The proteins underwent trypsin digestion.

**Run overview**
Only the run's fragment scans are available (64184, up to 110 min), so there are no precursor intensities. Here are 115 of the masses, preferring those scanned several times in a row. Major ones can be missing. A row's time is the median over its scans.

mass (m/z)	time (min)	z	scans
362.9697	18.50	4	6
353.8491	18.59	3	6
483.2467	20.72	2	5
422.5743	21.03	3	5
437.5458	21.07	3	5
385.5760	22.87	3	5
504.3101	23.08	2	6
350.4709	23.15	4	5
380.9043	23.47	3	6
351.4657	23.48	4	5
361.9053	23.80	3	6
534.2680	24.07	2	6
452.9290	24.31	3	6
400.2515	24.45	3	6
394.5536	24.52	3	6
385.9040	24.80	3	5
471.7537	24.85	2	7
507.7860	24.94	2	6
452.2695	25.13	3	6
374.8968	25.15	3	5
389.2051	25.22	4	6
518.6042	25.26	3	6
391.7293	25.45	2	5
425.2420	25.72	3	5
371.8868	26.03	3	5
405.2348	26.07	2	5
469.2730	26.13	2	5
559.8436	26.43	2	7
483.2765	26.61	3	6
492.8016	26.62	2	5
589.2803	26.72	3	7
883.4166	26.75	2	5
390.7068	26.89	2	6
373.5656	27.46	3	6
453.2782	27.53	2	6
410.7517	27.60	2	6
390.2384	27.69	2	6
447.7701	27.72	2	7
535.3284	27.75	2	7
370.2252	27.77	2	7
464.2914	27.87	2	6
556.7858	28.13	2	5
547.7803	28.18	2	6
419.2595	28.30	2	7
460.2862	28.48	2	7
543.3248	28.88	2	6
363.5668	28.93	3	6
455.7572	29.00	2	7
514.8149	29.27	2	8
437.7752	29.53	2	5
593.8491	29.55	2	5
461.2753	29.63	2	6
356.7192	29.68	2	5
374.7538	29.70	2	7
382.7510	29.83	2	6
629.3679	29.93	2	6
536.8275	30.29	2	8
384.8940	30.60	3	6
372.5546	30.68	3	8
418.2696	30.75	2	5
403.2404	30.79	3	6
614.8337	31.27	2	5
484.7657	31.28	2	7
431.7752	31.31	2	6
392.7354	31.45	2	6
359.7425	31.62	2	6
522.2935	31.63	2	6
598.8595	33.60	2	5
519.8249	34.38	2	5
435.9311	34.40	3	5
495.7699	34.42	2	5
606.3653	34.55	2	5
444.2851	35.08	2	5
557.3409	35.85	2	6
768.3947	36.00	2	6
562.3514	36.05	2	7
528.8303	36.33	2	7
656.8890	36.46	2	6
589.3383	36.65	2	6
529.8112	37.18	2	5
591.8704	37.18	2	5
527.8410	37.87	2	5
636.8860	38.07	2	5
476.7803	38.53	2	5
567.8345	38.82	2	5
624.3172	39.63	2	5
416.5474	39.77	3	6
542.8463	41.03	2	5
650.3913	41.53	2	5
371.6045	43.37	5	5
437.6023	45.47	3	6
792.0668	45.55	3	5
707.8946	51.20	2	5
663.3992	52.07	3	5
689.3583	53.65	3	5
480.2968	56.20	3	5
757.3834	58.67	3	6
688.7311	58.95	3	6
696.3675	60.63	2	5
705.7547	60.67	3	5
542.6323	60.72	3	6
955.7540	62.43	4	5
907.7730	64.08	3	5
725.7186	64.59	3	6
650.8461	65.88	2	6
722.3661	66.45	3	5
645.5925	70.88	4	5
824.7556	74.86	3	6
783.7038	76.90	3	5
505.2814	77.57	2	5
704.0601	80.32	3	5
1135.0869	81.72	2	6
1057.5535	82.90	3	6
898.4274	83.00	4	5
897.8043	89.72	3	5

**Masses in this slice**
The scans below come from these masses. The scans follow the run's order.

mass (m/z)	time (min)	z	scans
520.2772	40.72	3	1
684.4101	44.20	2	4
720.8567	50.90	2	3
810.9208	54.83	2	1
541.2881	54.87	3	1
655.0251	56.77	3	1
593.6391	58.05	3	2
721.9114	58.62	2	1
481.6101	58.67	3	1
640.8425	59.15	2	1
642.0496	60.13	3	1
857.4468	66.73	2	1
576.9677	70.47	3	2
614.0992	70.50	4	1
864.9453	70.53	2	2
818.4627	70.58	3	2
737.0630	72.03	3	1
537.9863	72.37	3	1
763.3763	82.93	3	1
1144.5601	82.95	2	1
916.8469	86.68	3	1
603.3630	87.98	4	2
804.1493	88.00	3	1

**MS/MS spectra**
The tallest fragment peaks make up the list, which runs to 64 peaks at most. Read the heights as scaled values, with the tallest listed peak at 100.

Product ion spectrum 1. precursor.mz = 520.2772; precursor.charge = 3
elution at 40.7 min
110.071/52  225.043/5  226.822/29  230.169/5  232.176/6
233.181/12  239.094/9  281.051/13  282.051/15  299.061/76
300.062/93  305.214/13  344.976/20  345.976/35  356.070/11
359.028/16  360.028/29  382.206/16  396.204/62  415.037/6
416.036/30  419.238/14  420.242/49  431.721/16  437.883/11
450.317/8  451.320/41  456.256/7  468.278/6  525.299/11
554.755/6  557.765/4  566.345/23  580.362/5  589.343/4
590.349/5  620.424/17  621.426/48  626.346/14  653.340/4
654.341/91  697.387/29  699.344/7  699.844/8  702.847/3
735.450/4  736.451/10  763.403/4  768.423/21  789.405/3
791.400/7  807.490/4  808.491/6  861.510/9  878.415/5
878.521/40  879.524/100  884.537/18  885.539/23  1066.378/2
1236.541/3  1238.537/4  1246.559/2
Rank 1: [TMTpro]-YGEHAMDK[TMTpro] (prob. 0.99)
Assignments: imm. H 110.071, cleaved tag 305.214, b4 2+ 396.204, b5 2+ 431.721, y1 451.320, b1 468.278, b2 525.299, b7 2+ 554.755, y2 566.345, a3 626.346, b3 654.341, y3 697.387, a4 763.403, y4 768.423, b4 791.400

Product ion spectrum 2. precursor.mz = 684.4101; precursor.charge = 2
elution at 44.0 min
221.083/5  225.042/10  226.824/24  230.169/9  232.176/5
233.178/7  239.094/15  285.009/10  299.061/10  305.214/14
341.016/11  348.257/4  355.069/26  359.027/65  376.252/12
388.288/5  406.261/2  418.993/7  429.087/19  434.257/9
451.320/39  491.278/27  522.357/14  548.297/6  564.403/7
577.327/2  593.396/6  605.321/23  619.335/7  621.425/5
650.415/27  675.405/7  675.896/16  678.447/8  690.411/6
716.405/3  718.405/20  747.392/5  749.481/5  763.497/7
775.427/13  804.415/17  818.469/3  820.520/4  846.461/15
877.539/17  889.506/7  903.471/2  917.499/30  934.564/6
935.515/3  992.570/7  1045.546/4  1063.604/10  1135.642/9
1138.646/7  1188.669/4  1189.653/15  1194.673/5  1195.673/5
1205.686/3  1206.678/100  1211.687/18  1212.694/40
Rank 1: [TMTpro]-ADNIGAAK[TMTpro] (prob. 0.99)
Assignments: cleaved tag 305.214, a1 348.257, b1 376.252, y1 451.320, b2 491.278, y2 522.357, a3 577.327, y3 593.396, b3 605.321, y4 650.415, parent-H2O 2+ 675.405, parent-NH3 2+ 675.896, a4 690.411, b4 718.405, y5 763.497, b5 775.427, a6 818.469, b6 846.461, y6 877.539, a7 889.506, b7 917.499, y7 992.570
Likely co-fragmented peptide: [TMTpro]-ENAANIK[TMTpro] (2+), giving b2 548.297, y2 564.403, b3 619.335, y3 678.447, y4 749.481, b5 804.415, y5 820.520, y6 934.564

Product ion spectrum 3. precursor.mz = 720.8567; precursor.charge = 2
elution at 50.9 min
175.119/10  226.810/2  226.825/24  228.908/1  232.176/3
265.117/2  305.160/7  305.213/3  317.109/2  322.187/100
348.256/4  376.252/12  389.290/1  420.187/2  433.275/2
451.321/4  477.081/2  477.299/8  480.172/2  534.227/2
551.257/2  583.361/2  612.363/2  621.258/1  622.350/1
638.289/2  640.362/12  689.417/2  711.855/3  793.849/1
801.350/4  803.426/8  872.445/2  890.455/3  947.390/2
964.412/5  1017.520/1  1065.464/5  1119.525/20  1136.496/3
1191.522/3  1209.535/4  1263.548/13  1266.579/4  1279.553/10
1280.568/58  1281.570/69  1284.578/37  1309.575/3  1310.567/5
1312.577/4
Rank 1: [TMTpro]-ATYYSNDFR (prob. 0.99)
Assignments: y1 175.119, internal TY 265.117, y2-NH3 305.160, cleaved tag 305.213, internal SND 317.109, y2 322.187, a1 348.256, b1 376.252, y3-NH3 420.187, b2 477.299, internal YSND 480.172, y4-NH3 534.227, y4 551.257, a3 612.363, y5-NH3 621.258, b3-H2O 622.350, y5 638.289, b3 640.362, parent-H2O 2+ 711.855, y6 801.350, b4 803.426, b5-H2O 872.445, b5 890.455, y7-NH3 947.390, y7 964.412, y8 1065.464, b7 1119.525

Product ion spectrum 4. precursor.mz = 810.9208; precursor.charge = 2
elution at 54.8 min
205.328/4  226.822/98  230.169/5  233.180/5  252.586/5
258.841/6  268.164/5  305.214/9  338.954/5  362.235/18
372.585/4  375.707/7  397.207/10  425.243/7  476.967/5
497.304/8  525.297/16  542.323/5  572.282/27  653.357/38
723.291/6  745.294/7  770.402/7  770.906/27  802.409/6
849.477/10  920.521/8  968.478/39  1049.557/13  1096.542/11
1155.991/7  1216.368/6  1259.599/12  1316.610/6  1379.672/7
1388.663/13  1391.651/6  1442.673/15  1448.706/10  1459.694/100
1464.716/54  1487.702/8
Rank 1: [TMTpro]-GYQPVAEYAYR (prob. 0.99)
Assignments: internal PVA 268.164, cleaved tag 305.214, b1 362.235, internal PVAE 397.207, a2 497.304, b2 525.297, y4 572.282, b3 653.357, parent-NH3 2+ 802.409, b5 849.477, b6 920.521, y8 968.478, b7 1049.557, y9 1096.542, y10 1259.599

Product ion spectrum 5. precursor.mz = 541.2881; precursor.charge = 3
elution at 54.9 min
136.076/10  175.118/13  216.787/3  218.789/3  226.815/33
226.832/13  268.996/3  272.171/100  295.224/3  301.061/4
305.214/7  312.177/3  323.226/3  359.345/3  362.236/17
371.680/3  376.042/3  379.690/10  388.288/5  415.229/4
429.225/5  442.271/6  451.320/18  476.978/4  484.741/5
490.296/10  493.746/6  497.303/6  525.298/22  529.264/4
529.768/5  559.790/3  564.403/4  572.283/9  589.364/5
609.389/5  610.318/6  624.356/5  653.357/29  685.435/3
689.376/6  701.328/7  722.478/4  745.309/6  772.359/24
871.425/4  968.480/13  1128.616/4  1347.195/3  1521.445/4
Rank 1: [TMTpro]-GYQPVAEYAYR with an M+1 precursor (prob. 0.90)
Assignments: imm. Y 136.076, y1 175.118, cleaved tag 305.214, b1 362.236, y8 2+ 484.741, a2 497.303, b2 525.298, y4 572.283, b3 653.357, y5 701.328, y6 772.359, y7 871.425, y8 968.480

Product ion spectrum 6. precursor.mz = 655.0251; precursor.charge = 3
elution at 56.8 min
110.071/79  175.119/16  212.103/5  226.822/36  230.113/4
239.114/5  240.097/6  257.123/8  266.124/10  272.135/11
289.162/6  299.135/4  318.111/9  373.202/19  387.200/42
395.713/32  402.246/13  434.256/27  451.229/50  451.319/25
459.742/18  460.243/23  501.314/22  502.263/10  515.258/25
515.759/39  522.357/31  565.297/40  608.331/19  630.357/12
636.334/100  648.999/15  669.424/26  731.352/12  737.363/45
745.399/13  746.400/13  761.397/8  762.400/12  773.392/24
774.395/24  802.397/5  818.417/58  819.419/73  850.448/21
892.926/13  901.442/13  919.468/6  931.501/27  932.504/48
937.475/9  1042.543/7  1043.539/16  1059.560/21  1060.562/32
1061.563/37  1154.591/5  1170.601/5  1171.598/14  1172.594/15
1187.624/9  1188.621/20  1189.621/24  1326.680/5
Rank 1: [TMTpro]-TSDELSQTQFAK[TMTpro] (prob. 0.90)
Assignments: y1 451.319, y2 522.357, y3 669.424, b4 737.363, b5 850.448, b6-H2O 919.468, b6 937.475
Likely co-fragmented peptide: [TMTpro]-EMAHQQIGMEVLNR (3+), giving y1 175.119, y2 289.162, y3 402.246, y4 501.314, b2 565.297, y5 630.357, b3 636.334, y6 761.397, b4 773.392, y7 818.417, y8 931.501, y9 1059.560, y10 1187.624

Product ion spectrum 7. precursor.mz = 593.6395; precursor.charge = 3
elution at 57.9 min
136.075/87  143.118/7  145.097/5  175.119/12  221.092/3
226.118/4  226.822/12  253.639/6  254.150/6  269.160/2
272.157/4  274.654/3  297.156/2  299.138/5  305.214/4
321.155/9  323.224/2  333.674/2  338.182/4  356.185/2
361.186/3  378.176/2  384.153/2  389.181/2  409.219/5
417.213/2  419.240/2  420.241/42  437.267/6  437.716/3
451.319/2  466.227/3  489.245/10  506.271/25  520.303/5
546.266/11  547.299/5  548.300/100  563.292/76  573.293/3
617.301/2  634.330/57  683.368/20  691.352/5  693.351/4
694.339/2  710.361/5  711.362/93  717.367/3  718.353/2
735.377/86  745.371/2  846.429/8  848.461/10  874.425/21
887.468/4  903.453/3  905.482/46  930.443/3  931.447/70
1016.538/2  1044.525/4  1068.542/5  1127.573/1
Rank 1: [TMTpro]-N[Deamidated]QYYGITAGPAYR (prob. 0.98)
Assignments: imm. Y 136.075, y1 175.119, internal YG 221.092, internal AGP 226.118, y4 2+ 253.639, internal AGPA 297.156, cleaved tag 305.214, y2-NH3 321.155, y2 338.182, internal YYG 384.153, internal GPAY 389.181, y3 409.219, b1 420.241, y4-NH3 489.245, y4 506.271, a2 520.303, y5-NH3 546.266, b2 548.300, y5 563.292, y6-NH3 617.301, y6 634.330, a3 683.368, b3-H2O 693.351, b3-NH3 694.339, b3 711.362, y7-H2O 717.367, y7-NH3 718.353, y7 735.377, a4 846.429, y8 848.461, b4 874.425, y9-H2O 887.468, a5 903.453, y9 905.482, b5 931.447, a6 1016.538, b6 1044.525, y10 1068.542, b7-H2O 1127.573

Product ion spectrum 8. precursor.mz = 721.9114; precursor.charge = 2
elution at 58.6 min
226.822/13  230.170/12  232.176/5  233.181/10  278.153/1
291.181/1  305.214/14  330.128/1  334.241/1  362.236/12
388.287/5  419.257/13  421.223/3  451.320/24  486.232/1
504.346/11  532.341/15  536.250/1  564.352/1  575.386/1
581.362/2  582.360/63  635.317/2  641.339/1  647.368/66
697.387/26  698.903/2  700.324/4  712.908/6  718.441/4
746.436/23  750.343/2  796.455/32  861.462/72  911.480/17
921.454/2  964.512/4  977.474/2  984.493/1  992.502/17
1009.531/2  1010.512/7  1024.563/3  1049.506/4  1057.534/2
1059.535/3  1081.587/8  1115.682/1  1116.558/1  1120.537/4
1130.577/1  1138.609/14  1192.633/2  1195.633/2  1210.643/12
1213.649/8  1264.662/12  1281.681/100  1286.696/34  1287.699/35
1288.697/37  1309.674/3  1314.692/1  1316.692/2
Rank 1: [TMTpro]-GGIDVDMK[TMTpro] (prob. 0.99)
Assignments: cleaved tag 305.214, internal DVD 330.128, a1 334.241, b1 362.236, b2 419.257, y1 451.320, a3 504.346, b3 532.341, y2-H2O 564.352, y2 582.360, b4 647.368, y3 697.387, parent-H2O 2+ 712.908, a5 718.441, b5 746.436, y4 796.455, b6 861.462, y5 911.480, a7 964.512, b7 992.502, y6 1024.563, y7 1081.587

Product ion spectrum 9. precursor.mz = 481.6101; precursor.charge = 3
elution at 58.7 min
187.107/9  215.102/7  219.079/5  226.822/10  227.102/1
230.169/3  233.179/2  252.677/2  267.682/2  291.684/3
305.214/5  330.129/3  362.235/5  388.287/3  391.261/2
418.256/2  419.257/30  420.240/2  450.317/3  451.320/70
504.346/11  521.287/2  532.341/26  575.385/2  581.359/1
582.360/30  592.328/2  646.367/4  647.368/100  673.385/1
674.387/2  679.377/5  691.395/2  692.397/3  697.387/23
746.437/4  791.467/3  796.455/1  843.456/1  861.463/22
The same neutral mass as scan 8, at another charge and at about the same time. Recurring here: scan 8's b3, b4, b5, b6, y1, y2, y3 and y4.
Rank 1: [TMTpro]-GGIDVDMK[TMTpro] (prob. 0.99)
Assignments: internal DV-CO 187.107, internal DV 215.102, y2 2+ 291.684, cleaved tag 305.214, internal DVD 330.129, b1 362.235, a2 391.261, b2 419.257, y1 451.320, a3 504.346, b3 532.341, y2 582.360, b4 647.368, y3-H2O 679.377, y3 697.387, b5 746.437, y4 796.455, b6-H2O 843.456, b6 861.463

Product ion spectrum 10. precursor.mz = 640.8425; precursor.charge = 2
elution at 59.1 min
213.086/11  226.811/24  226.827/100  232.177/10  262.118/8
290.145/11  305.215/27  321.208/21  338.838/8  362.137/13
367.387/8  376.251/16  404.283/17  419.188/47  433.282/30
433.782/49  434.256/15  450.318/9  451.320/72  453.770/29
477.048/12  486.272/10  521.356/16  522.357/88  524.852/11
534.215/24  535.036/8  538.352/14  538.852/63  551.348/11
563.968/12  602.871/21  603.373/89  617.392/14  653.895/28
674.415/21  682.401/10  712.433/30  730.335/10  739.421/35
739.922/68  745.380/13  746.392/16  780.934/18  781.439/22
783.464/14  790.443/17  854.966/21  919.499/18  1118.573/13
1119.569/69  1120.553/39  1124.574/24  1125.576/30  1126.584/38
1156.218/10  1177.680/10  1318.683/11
Rank 1: [TMTpro]-VFMGYGFR (prob. 0.40)
Assignments: cleaved tag 305.215, b1 404.283, b2 551.348, b3 682.401, y6 730.335, b4 739.421

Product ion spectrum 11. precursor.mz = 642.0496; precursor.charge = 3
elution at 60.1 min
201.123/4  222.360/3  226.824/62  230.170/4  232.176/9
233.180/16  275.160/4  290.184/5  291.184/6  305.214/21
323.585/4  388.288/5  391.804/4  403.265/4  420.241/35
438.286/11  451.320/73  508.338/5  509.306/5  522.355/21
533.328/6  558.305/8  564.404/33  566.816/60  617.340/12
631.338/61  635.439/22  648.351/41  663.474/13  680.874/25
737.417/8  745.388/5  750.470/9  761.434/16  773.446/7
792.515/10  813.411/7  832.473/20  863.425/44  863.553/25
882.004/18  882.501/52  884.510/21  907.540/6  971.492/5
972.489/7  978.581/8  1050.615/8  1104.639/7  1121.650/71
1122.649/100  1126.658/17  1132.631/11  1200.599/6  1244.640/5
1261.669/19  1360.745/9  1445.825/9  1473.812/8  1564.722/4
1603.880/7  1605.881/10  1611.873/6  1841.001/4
Rank 1: [TMTpro]-RELSINDEVIK[TMTpro] (prob. 0.99)
Assignments: cleaved tag 305.214, y1 451.320, b6 2+ 509.306, b7-NH3 2+ 558.305, y2 564.404, b7 2+ 566.816, b8 2+ 631.338, y3 663.474, b9 2+ 680.874, b10 2+ 737.417, b4-NH3 773.446, y4 792.515, y5 907.540, a7 1104.639, b7 1132.631, b8-NH3 1244.640, b8 1261.669, b9 1360.745, y10-H2O 1445.825, b10 1473.812

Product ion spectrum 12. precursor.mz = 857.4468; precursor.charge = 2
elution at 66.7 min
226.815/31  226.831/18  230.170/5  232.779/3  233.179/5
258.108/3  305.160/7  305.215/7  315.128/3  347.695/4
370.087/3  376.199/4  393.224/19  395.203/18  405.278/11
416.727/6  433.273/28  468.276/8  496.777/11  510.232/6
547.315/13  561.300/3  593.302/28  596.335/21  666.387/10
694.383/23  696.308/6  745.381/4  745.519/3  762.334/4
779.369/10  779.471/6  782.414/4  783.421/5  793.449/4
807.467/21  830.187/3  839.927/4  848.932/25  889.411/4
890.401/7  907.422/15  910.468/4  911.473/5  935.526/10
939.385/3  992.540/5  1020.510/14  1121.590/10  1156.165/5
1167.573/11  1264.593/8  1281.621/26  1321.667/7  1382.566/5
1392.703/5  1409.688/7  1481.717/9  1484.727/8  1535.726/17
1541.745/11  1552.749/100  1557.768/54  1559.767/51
Rank 1: [TMTpro]-QNFIQGEAEAFR (prob. 0.99)
Assignments: internal GEA 258.108, y2-NH3 305.160, cleaved tag 305.215, internal QGE 315.128, y3-NH3 376.199, y3 393.224, a1 405.278, b1 433.273, b2 547.315, y5 593.302, a3 666.387, b3 694.383, y7-NH3 762.334, y7 779.369, a4 779.471, b4 807.467, parent-NH3 2+ 848.932, y8-H2O 889.411, y8-NH3 890.401, y8 907.422, b5 935.526, b6 992.540, y9 1020.510, b7 1121.590, y10 1167.573, y11-NH3 1264.593, y11 1281.621, b9 1321.667, b10 1392.703
Likely co-fragmented peptide: [TMTpro]-YQWQNYGAANENEWDGYR (3+), giving y3 395.203, y4 510.232, b2 596.335, y5 696.308, b3 782.414, b4 910.468

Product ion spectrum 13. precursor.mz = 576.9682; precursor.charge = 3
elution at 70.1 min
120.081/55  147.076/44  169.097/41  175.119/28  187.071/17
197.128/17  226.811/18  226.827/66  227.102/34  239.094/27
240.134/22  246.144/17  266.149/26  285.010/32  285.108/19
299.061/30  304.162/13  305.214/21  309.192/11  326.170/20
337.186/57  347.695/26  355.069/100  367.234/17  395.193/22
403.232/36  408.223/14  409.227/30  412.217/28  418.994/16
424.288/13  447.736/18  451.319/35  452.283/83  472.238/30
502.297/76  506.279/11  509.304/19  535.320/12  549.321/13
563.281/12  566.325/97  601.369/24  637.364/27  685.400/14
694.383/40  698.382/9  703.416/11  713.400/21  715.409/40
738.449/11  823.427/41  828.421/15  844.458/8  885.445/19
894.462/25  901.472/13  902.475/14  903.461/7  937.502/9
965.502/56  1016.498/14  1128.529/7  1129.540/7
Rank 1: [TMTpro]-FNFN[Deamidated]GENVVVER (prob. 0.99)
Assignments: imm. F 120.081, y1 175.119, y2 304.162, cleaved tag 305.214, y3 403.232, a1 424.288, b1 452.283, y4 502.297, b2 566.325, y5 601.369, a3 685.400, y6-NH3 698.382, b3 713.400, y6 715.409, b4 828.421, y7 844.458, b5 885.445, y8 901.472, y8 M+1 902.475, y9 1016.498, b7 1128.529, b7 M+1 1129.540

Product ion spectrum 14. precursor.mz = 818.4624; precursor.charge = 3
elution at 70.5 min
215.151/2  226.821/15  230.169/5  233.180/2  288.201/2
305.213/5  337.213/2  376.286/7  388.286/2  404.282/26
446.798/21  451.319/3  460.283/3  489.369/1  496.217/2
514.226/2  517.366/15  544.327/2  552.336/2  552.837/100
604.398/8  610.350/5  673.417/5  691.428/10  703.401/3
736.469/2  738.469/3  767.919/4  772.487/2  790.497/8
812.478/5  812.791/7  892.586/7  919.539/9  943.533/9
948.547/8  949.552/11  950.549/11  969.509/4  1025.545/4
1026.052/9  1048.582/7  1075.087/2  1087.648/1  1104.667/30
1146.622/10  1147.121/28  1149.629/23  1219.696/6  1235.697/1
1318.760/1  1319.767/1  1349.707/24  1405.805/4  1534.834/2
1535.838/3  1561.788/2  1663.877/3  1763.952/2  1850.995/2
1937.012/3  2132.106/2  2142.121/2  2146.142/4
Rank 1: [TMTpro]-VISSVEESVDPDK[TMTpro]TAIR (prob. 0.99)
Assignments: y2 288.201, cleaved tag 305.213, a1 376.286, b1 404.282, y5 2+ 446.798, y4 460.283, a2 489.369, b2 517.366, y7-NH3 2+ 544.327, y7 2+ 552.837, b3 604.398, y8 2+ 610.350, b4-H2O 673.417, b4 691.428, y10 2+ 703.401, y11 2+ 767.919, b5-H2O 772.487, b5 790.497, parent-NH3 3+ 812.791, y5 892.586, b6 919.539, y16 2+ 1025.545, y16 2+ M+1 1026.052, b7 1048.582, y7-NH3 1087.648, y7 1104.667, y8 1219.696, y9 1318.760, y9 M+1 1319.767, b10 1349.707, y10 1405.805, y11 1534.834, y11 M+1 1535.838, b12 1561.788, y12 1663.877, y15 1937.012

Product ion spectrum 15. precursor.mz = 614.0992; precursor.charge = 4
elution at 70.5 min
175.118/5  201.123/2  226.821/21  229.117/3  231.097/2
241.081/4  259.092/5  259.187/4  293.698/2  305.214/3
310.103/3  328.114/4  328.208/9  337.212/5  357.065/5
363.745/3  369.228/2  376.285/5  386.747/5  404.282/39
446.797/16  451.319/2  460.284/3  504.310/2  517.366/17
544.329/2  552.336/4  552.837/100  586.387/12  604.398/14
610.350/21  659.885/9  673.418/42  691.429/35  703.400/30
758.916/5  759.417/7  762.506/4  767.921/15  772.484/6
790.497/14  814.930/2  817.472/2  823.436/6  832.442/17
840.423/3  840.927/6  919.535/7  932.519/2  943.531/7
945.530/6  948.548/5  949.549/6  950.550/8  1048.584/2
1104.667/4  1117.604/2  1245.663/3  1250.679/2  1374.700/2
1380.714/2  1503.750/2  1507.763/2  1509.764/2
The same neutral mass as scan 14, at another charge and at about the same time. Shared peaks include that scan's b7, y4, y5 2+, y7, y7 2+, y8 2+, y10 2+ and y11 2+.
Rank 1: [TMTpro]-VISSVEESVDPDK[TMTpro]TAIR (prob. 0.99)
Assignments: y1 175.118, internal IS 201.123, internal VE 229.117, internal EE-CO 231.097, internal EE-H2O 241.081, internal EE 259.092, cleaved tag 305.214, internal DPD 328.114, a1 376.285, b1 404.282, y5 2+ 446.797, y4 460.284, y6 2+ 504.310, b2 517.366, y7-NH3 2+ 544.329, y7 2+ 552.837, b3-H2O 586.387, b3 604.398, y8 2+ 610.350, y9 2+ 659.885, b4-H2O 673.418, b4 691.429, y10 2+ 703.400, y11-H2O 2+ 758.916, y11-H2O 2+ M+1 759.417, a5 762.506, y11 2+ 767.921, b5-H2O 772.484, b5 790.497, internal PDK[TMTpro]TA 817.472, y12-H2O 2+ 823.436, y12 2+ 832.442, b6 919.535, b7 1048.584, y7 1104.667, b8-H2O 1117.604

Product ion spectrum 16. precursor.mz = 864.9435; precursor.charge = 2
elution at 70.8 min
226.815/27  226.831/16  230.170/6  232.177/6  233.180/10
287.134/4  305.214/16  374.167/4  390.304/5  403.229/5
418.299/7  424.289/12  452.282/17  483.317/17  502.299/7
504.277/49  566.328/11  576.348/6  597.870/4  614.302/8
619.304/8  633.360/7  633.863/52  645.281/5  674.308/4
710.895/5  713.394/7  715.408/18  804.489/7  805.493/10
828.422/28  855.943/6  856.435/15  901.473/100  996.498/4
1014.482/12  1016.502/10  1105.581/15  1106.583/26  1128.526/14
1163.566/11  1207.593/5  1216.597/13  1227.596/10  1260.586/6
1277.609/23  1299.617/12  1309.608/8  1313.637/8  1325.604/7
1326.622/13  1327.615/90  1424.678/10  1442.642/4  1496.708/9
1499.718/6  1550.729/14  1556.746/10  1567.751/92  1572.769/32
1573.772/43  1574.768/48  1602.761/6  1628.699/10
Same neutral mass as scan 13, at another charge. Shared peaks include scan 13's b3, b4, b7, y3, y4, y6, y8 and y9.
Rank 1: [TMTpro]-FNFN[Deamidated]GENVVVER (prob. 0.99)
Assignments: y2-NH3 287.134, cleaved tag 305.214, y3 403.229, a1 424.289, b1 452.282, y4 502.299, b2 566.328, b3 713.394, y6 715.408, b4 828.422, parent-H2O 2+ 855.943, parent-NH3 2+ 856.435, y8 901.473, b6 1014.482, y9 1016.502, b7 1128.526, y10 1163.566, b8 1227.596, y11-NH3 1260.586, y11 1277.609

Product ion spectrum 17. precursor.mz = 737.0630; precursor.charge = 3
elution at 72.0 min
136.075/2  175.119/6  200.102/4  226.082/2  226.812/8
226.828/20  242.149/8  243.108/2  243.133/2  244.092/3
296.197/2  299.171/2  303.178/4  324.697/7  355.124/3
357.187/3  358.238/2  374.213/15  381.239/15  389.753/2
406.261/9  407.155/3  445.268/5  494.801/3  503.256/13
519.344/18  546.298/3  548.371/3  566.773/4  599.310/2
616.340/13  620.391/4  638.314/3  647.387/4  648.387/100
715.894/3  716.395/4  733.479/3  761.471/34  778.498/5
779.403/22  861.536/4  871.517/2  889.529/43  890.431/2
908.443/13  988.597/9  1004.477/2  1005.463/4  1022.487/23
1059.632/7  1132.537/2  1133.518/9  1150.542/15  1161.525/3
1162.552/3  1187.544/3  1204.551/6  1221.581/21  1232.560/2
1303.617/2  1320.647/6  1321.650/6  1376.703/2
Rank 1: [TMTpro]-TLELQVAQNEYLEAQR (prob. 0.99)
Assignments: imm. Y 136.075, y1 175.119, internal AQ 200.102, internal NE-H2O 226.082, internal LQ 242.149, internal QN 243.108, internal LE 243.133, internal NE 244.092, internal QVA 299.171, y2 303.178, y3-NH3 357.187, y3 374.213, b1 406.261, internal NEY 407.155, y4 503.256, b2 519.344, y9-H2O 2+ 566.773, y5-NH3 599.310, y5 616.340, a3 620.391, b3 648.387, a4 733.479, b4 761.471, y6 779.403, a5 861.536, b5-H2O 871.517, b5 889.529, y7-H2O 890.431, y7 908.443, b6 988.597, y8-H2O 1004.477, y8-NH3 1005.463, y8 1022.487, b7 1059.632, y9-H2O 1132.537, y9-NH3 1133.518, y9 1150.542, y10-NH3 1204.551, y10 1221.581, y11-NH3 1303.617, y11 1320.647, y11 M+1 1321.650

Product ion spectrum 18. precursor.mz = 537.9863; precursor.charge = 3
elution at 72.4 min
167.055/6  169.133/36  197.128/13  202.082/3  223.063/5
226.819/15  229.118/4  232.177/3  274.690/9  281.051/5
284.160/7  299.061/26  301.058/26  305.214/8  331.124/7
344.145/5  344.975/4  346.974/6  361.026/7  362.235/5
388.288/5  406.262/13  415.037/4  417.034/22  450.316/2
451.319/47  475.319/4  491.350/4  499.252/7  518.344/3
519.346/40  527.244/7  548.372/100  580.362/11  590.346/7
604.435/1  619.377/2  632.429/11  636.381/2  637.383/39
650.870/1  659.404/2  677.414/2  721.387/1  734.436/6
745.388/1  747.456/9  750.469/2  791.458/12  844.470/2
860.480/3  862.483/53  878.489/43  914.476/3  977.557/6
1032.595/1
Rank 1: [TMTpro]-TIIDDLGEK[TMTpro] (prob. 0.99)
Assignments: cleaved tag 305.214, internal IDD 344.145, b1 406.262, y1 451.319, a2 491.350, b2 519.346, y2 580.362, a3 604.435, y3-H2O 619.377, b3 632.429, y3 637.383, b4 747.456, y4 750.469, b5-H2O 844.470, b5 862.483, b7 1032.595

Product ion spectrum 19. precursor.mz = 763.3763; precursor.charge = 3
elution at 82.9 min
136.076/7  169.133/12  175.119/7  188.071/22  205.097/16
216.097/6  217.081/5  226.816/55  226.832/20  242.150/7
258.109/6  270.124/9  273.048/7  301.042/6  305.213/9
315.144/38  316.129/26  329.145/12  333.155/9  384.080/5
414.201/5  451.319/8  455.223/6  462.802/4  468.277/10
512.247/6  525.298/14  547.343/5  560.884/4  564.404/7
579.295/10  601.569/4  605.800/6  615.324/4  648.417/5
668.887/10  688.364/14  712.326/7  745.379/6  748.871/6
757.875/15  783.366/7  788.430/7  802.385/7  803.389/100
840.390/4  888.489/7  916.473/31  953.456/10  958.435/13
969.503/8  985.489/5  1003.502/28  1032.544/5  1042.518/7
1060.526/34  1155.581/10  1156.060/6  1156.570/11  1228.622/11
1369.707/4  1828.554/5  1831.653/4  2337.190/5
Rank 1: [TMTpro]-YGYDISGPATNAQEAIQW (prob. 0.99)
Assignments: imm. Y 136.076, y1 205.097, internal TN 216.097, internal IQ 242.150, internal QE 258.109, cleaved tag 305.213, y2-H2O 315.144, y2-NH3 316.129, internal AQE 329.145, y2 333.155, internal PATNA 455.223, b1 468.277, b2 525.298, b3 688.364, b4 803.389, b5 916.473, b6-H2O 985.489, b6 1003.502, b7-H2O 1042.518, b7 1060.526, b9 1228.622

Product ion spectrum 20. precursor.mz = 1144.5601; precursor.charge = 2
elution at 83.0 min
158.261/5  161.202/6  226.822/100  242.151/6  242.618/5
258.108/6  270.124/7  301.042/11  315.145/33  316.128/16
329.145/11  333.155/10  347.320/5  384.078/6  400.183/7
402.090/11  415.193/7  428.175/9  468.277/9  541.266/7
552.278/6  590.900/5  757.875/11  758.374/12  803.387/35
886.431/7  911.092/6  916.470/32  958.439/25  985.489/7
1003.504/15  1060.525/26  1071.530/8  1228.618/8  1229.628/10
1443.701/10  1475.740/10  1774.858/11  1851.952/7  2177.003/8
Same neutral mass as scan 19, at another charge and at about the same time. Recurring here: scan 19's b1, b4, b5, b6, b7, b9 and y2.
Rank 1: [TMTpro]-YGYDISGPATNAQEAIQW (prob. 0.90)
Assignments: y2-H2O 315.145, y2-NH3 316.128, internal AQE 329.145, y2 333.155, internal AQEA 400.183, internal TNAQ 415.193, b1 468.277, b4 803.387, b5 916.470, b6-H2O 985.489, b6 1003.504, b7 1060.525, b9 1228.618, b9 M+1 1229.628, b11 1443.701

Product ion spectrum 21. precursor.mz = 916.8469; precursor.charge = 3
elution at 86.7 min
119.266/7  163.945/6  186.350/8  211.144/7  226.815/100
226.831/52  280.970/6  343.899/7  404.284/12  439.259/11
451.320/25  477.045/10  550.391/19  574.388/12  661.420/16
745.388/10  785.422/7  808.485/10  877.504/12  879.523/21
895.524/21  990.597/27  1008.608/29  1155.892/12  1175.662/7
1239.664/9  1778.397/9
Rank 1: [TMTpro]-VGLSFSLPIYQGGM[Oxidation]VNSQVK[TMTpro] (prob. 0.99)
Assignments: internal LP 211.144, b1 404.284, y1 451.320, y2 550.391, b3 574.388, b4 661.420, b5 808.485, b6-H2O 877.504, y5 879.523, b6 895.524, b7-H2O 990.597, b7 1008.608, y9 1239.664

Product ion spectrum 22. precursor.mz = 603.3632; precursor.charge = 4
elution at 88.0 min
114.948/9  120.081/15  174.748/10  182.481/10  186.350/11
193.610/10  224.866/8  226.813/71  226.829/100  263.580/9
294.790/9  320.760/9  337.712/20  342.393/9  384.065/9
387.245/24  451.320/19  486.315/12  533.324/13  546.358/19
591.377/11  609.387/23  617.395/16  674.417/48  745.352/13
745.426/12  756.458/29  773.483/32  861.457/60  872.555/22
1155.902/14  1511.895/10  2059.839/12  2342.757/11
Rank 1: [TMTpro]-LGAAGVVVAGSGVQAIFGTK[TMTpro] (prob. 0.90)
Assignments: imm. F 120.081, y1 451.320, b3 546.358, y3-H2O 591.377, y3 609.387, b4 617.395, b5 674.417, y4 756.458, b6 773.483, b7 872.555

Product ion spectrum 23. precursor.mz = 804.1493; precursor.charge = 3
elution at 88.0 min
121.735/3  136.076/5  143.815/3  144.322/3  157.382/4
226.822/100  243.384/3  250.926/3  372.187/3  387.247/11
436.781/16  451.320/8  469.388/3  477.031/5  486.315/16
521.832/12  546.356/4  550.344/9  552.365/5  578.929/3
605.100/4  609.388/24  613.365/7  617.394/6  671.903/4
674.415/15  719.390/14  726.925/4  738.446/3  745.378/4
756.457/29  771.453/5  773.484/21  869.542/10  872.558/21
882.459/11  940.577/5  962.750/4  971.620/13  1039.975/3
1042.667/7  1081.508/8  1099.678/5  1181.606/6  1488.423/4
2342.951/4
The same neutral mass as scan 22, in a different charge state and at about the same time. Shared peaks include that scan's b3, b4, b5, b6, b7, y1, y3 and y4.
Rank 1: [TMTpro]-LGAAGVVVAGSGVQAIFGTK[TMTpro] (prob. 0.99)
Assignments: internal SGVQ 372.187, y1 451.320, b3 546.356, y2 552.365, y3 609.388, b4 617.394, b5 674.415, y4-H2O 738.446, y4 756.457, b6 773.484, y5 869.542, b7 872.558, y6 940.577, b8 971.620, b9 1042.667, b10 1099.678

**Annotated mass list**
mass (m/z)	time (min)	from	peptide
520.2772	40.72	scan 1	[TMTpro]-YGEHAMDK[TMTpro]
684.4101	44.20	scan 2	[TMTpro]-ADNIGAAK[TMTpro]
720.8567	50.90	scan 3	[TMTpro]-ATYYSNDFR
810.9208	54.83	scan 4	[TMTpro]-GYQPVAEYAYR
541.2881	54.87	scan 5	[TMTpro]-GYQPVAEYAYR with an M+1 precursor
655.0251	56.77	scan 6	[TMTpro]-TSDELSQTQFAK[TMTpro]
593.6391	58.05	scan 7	[TMTpro]-N[Deamidated]QYYGITAGPAYR
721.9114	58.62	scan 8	[TMTpro]-GGIDVDMK[TMTpro]
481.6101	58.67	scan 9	[TMTpro]-GGIDVDMK[TMTpro]
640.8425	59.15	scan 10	[TMTpro]-VFMGYGFR (only a guess)
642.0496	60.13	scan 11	[TMTpro]-RELSINDEVIK[TMTpro]
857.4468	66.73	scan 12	[TMTpro]-QNFIQGEAEAFR
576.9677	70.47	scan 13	[TMTpro]-FNFN[Deamidated]GENVVVER
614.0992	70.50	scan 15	[TMTpro]-VISSVEESVDPDK[TMTpro]TAIR
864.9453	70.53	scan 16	[TMTpro]-FNFN[Deamidated]GENVVVER
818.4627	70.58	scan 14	[TMTpro]-VISSVEESVDPDK[TMTpro]TAIR
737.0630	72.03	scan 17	[TMTpro]-TLELQVAQNEYLEAQR
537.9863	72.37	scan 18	[TMTpro]-TIIDDLGEK[TMTpro]
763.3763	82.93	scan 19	[TMTpro]-YGYDISGPATNAQEAIQW
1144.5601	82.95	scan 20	[TMTpro]-YGYDISGPATNAQEAIQW
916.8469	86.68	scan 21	[TMTpro]-VGLSFSLPIYQGGM[Oxidation]VNSQVK[TMTpro]
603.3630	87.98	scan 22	[TMTpro]-LGAAGVVVAGSGVQAIFGTK[TMTpro]
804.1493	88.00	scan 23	[TMTpro]-LGAAGVVVAGSGVQAIFGTK[TMTpro]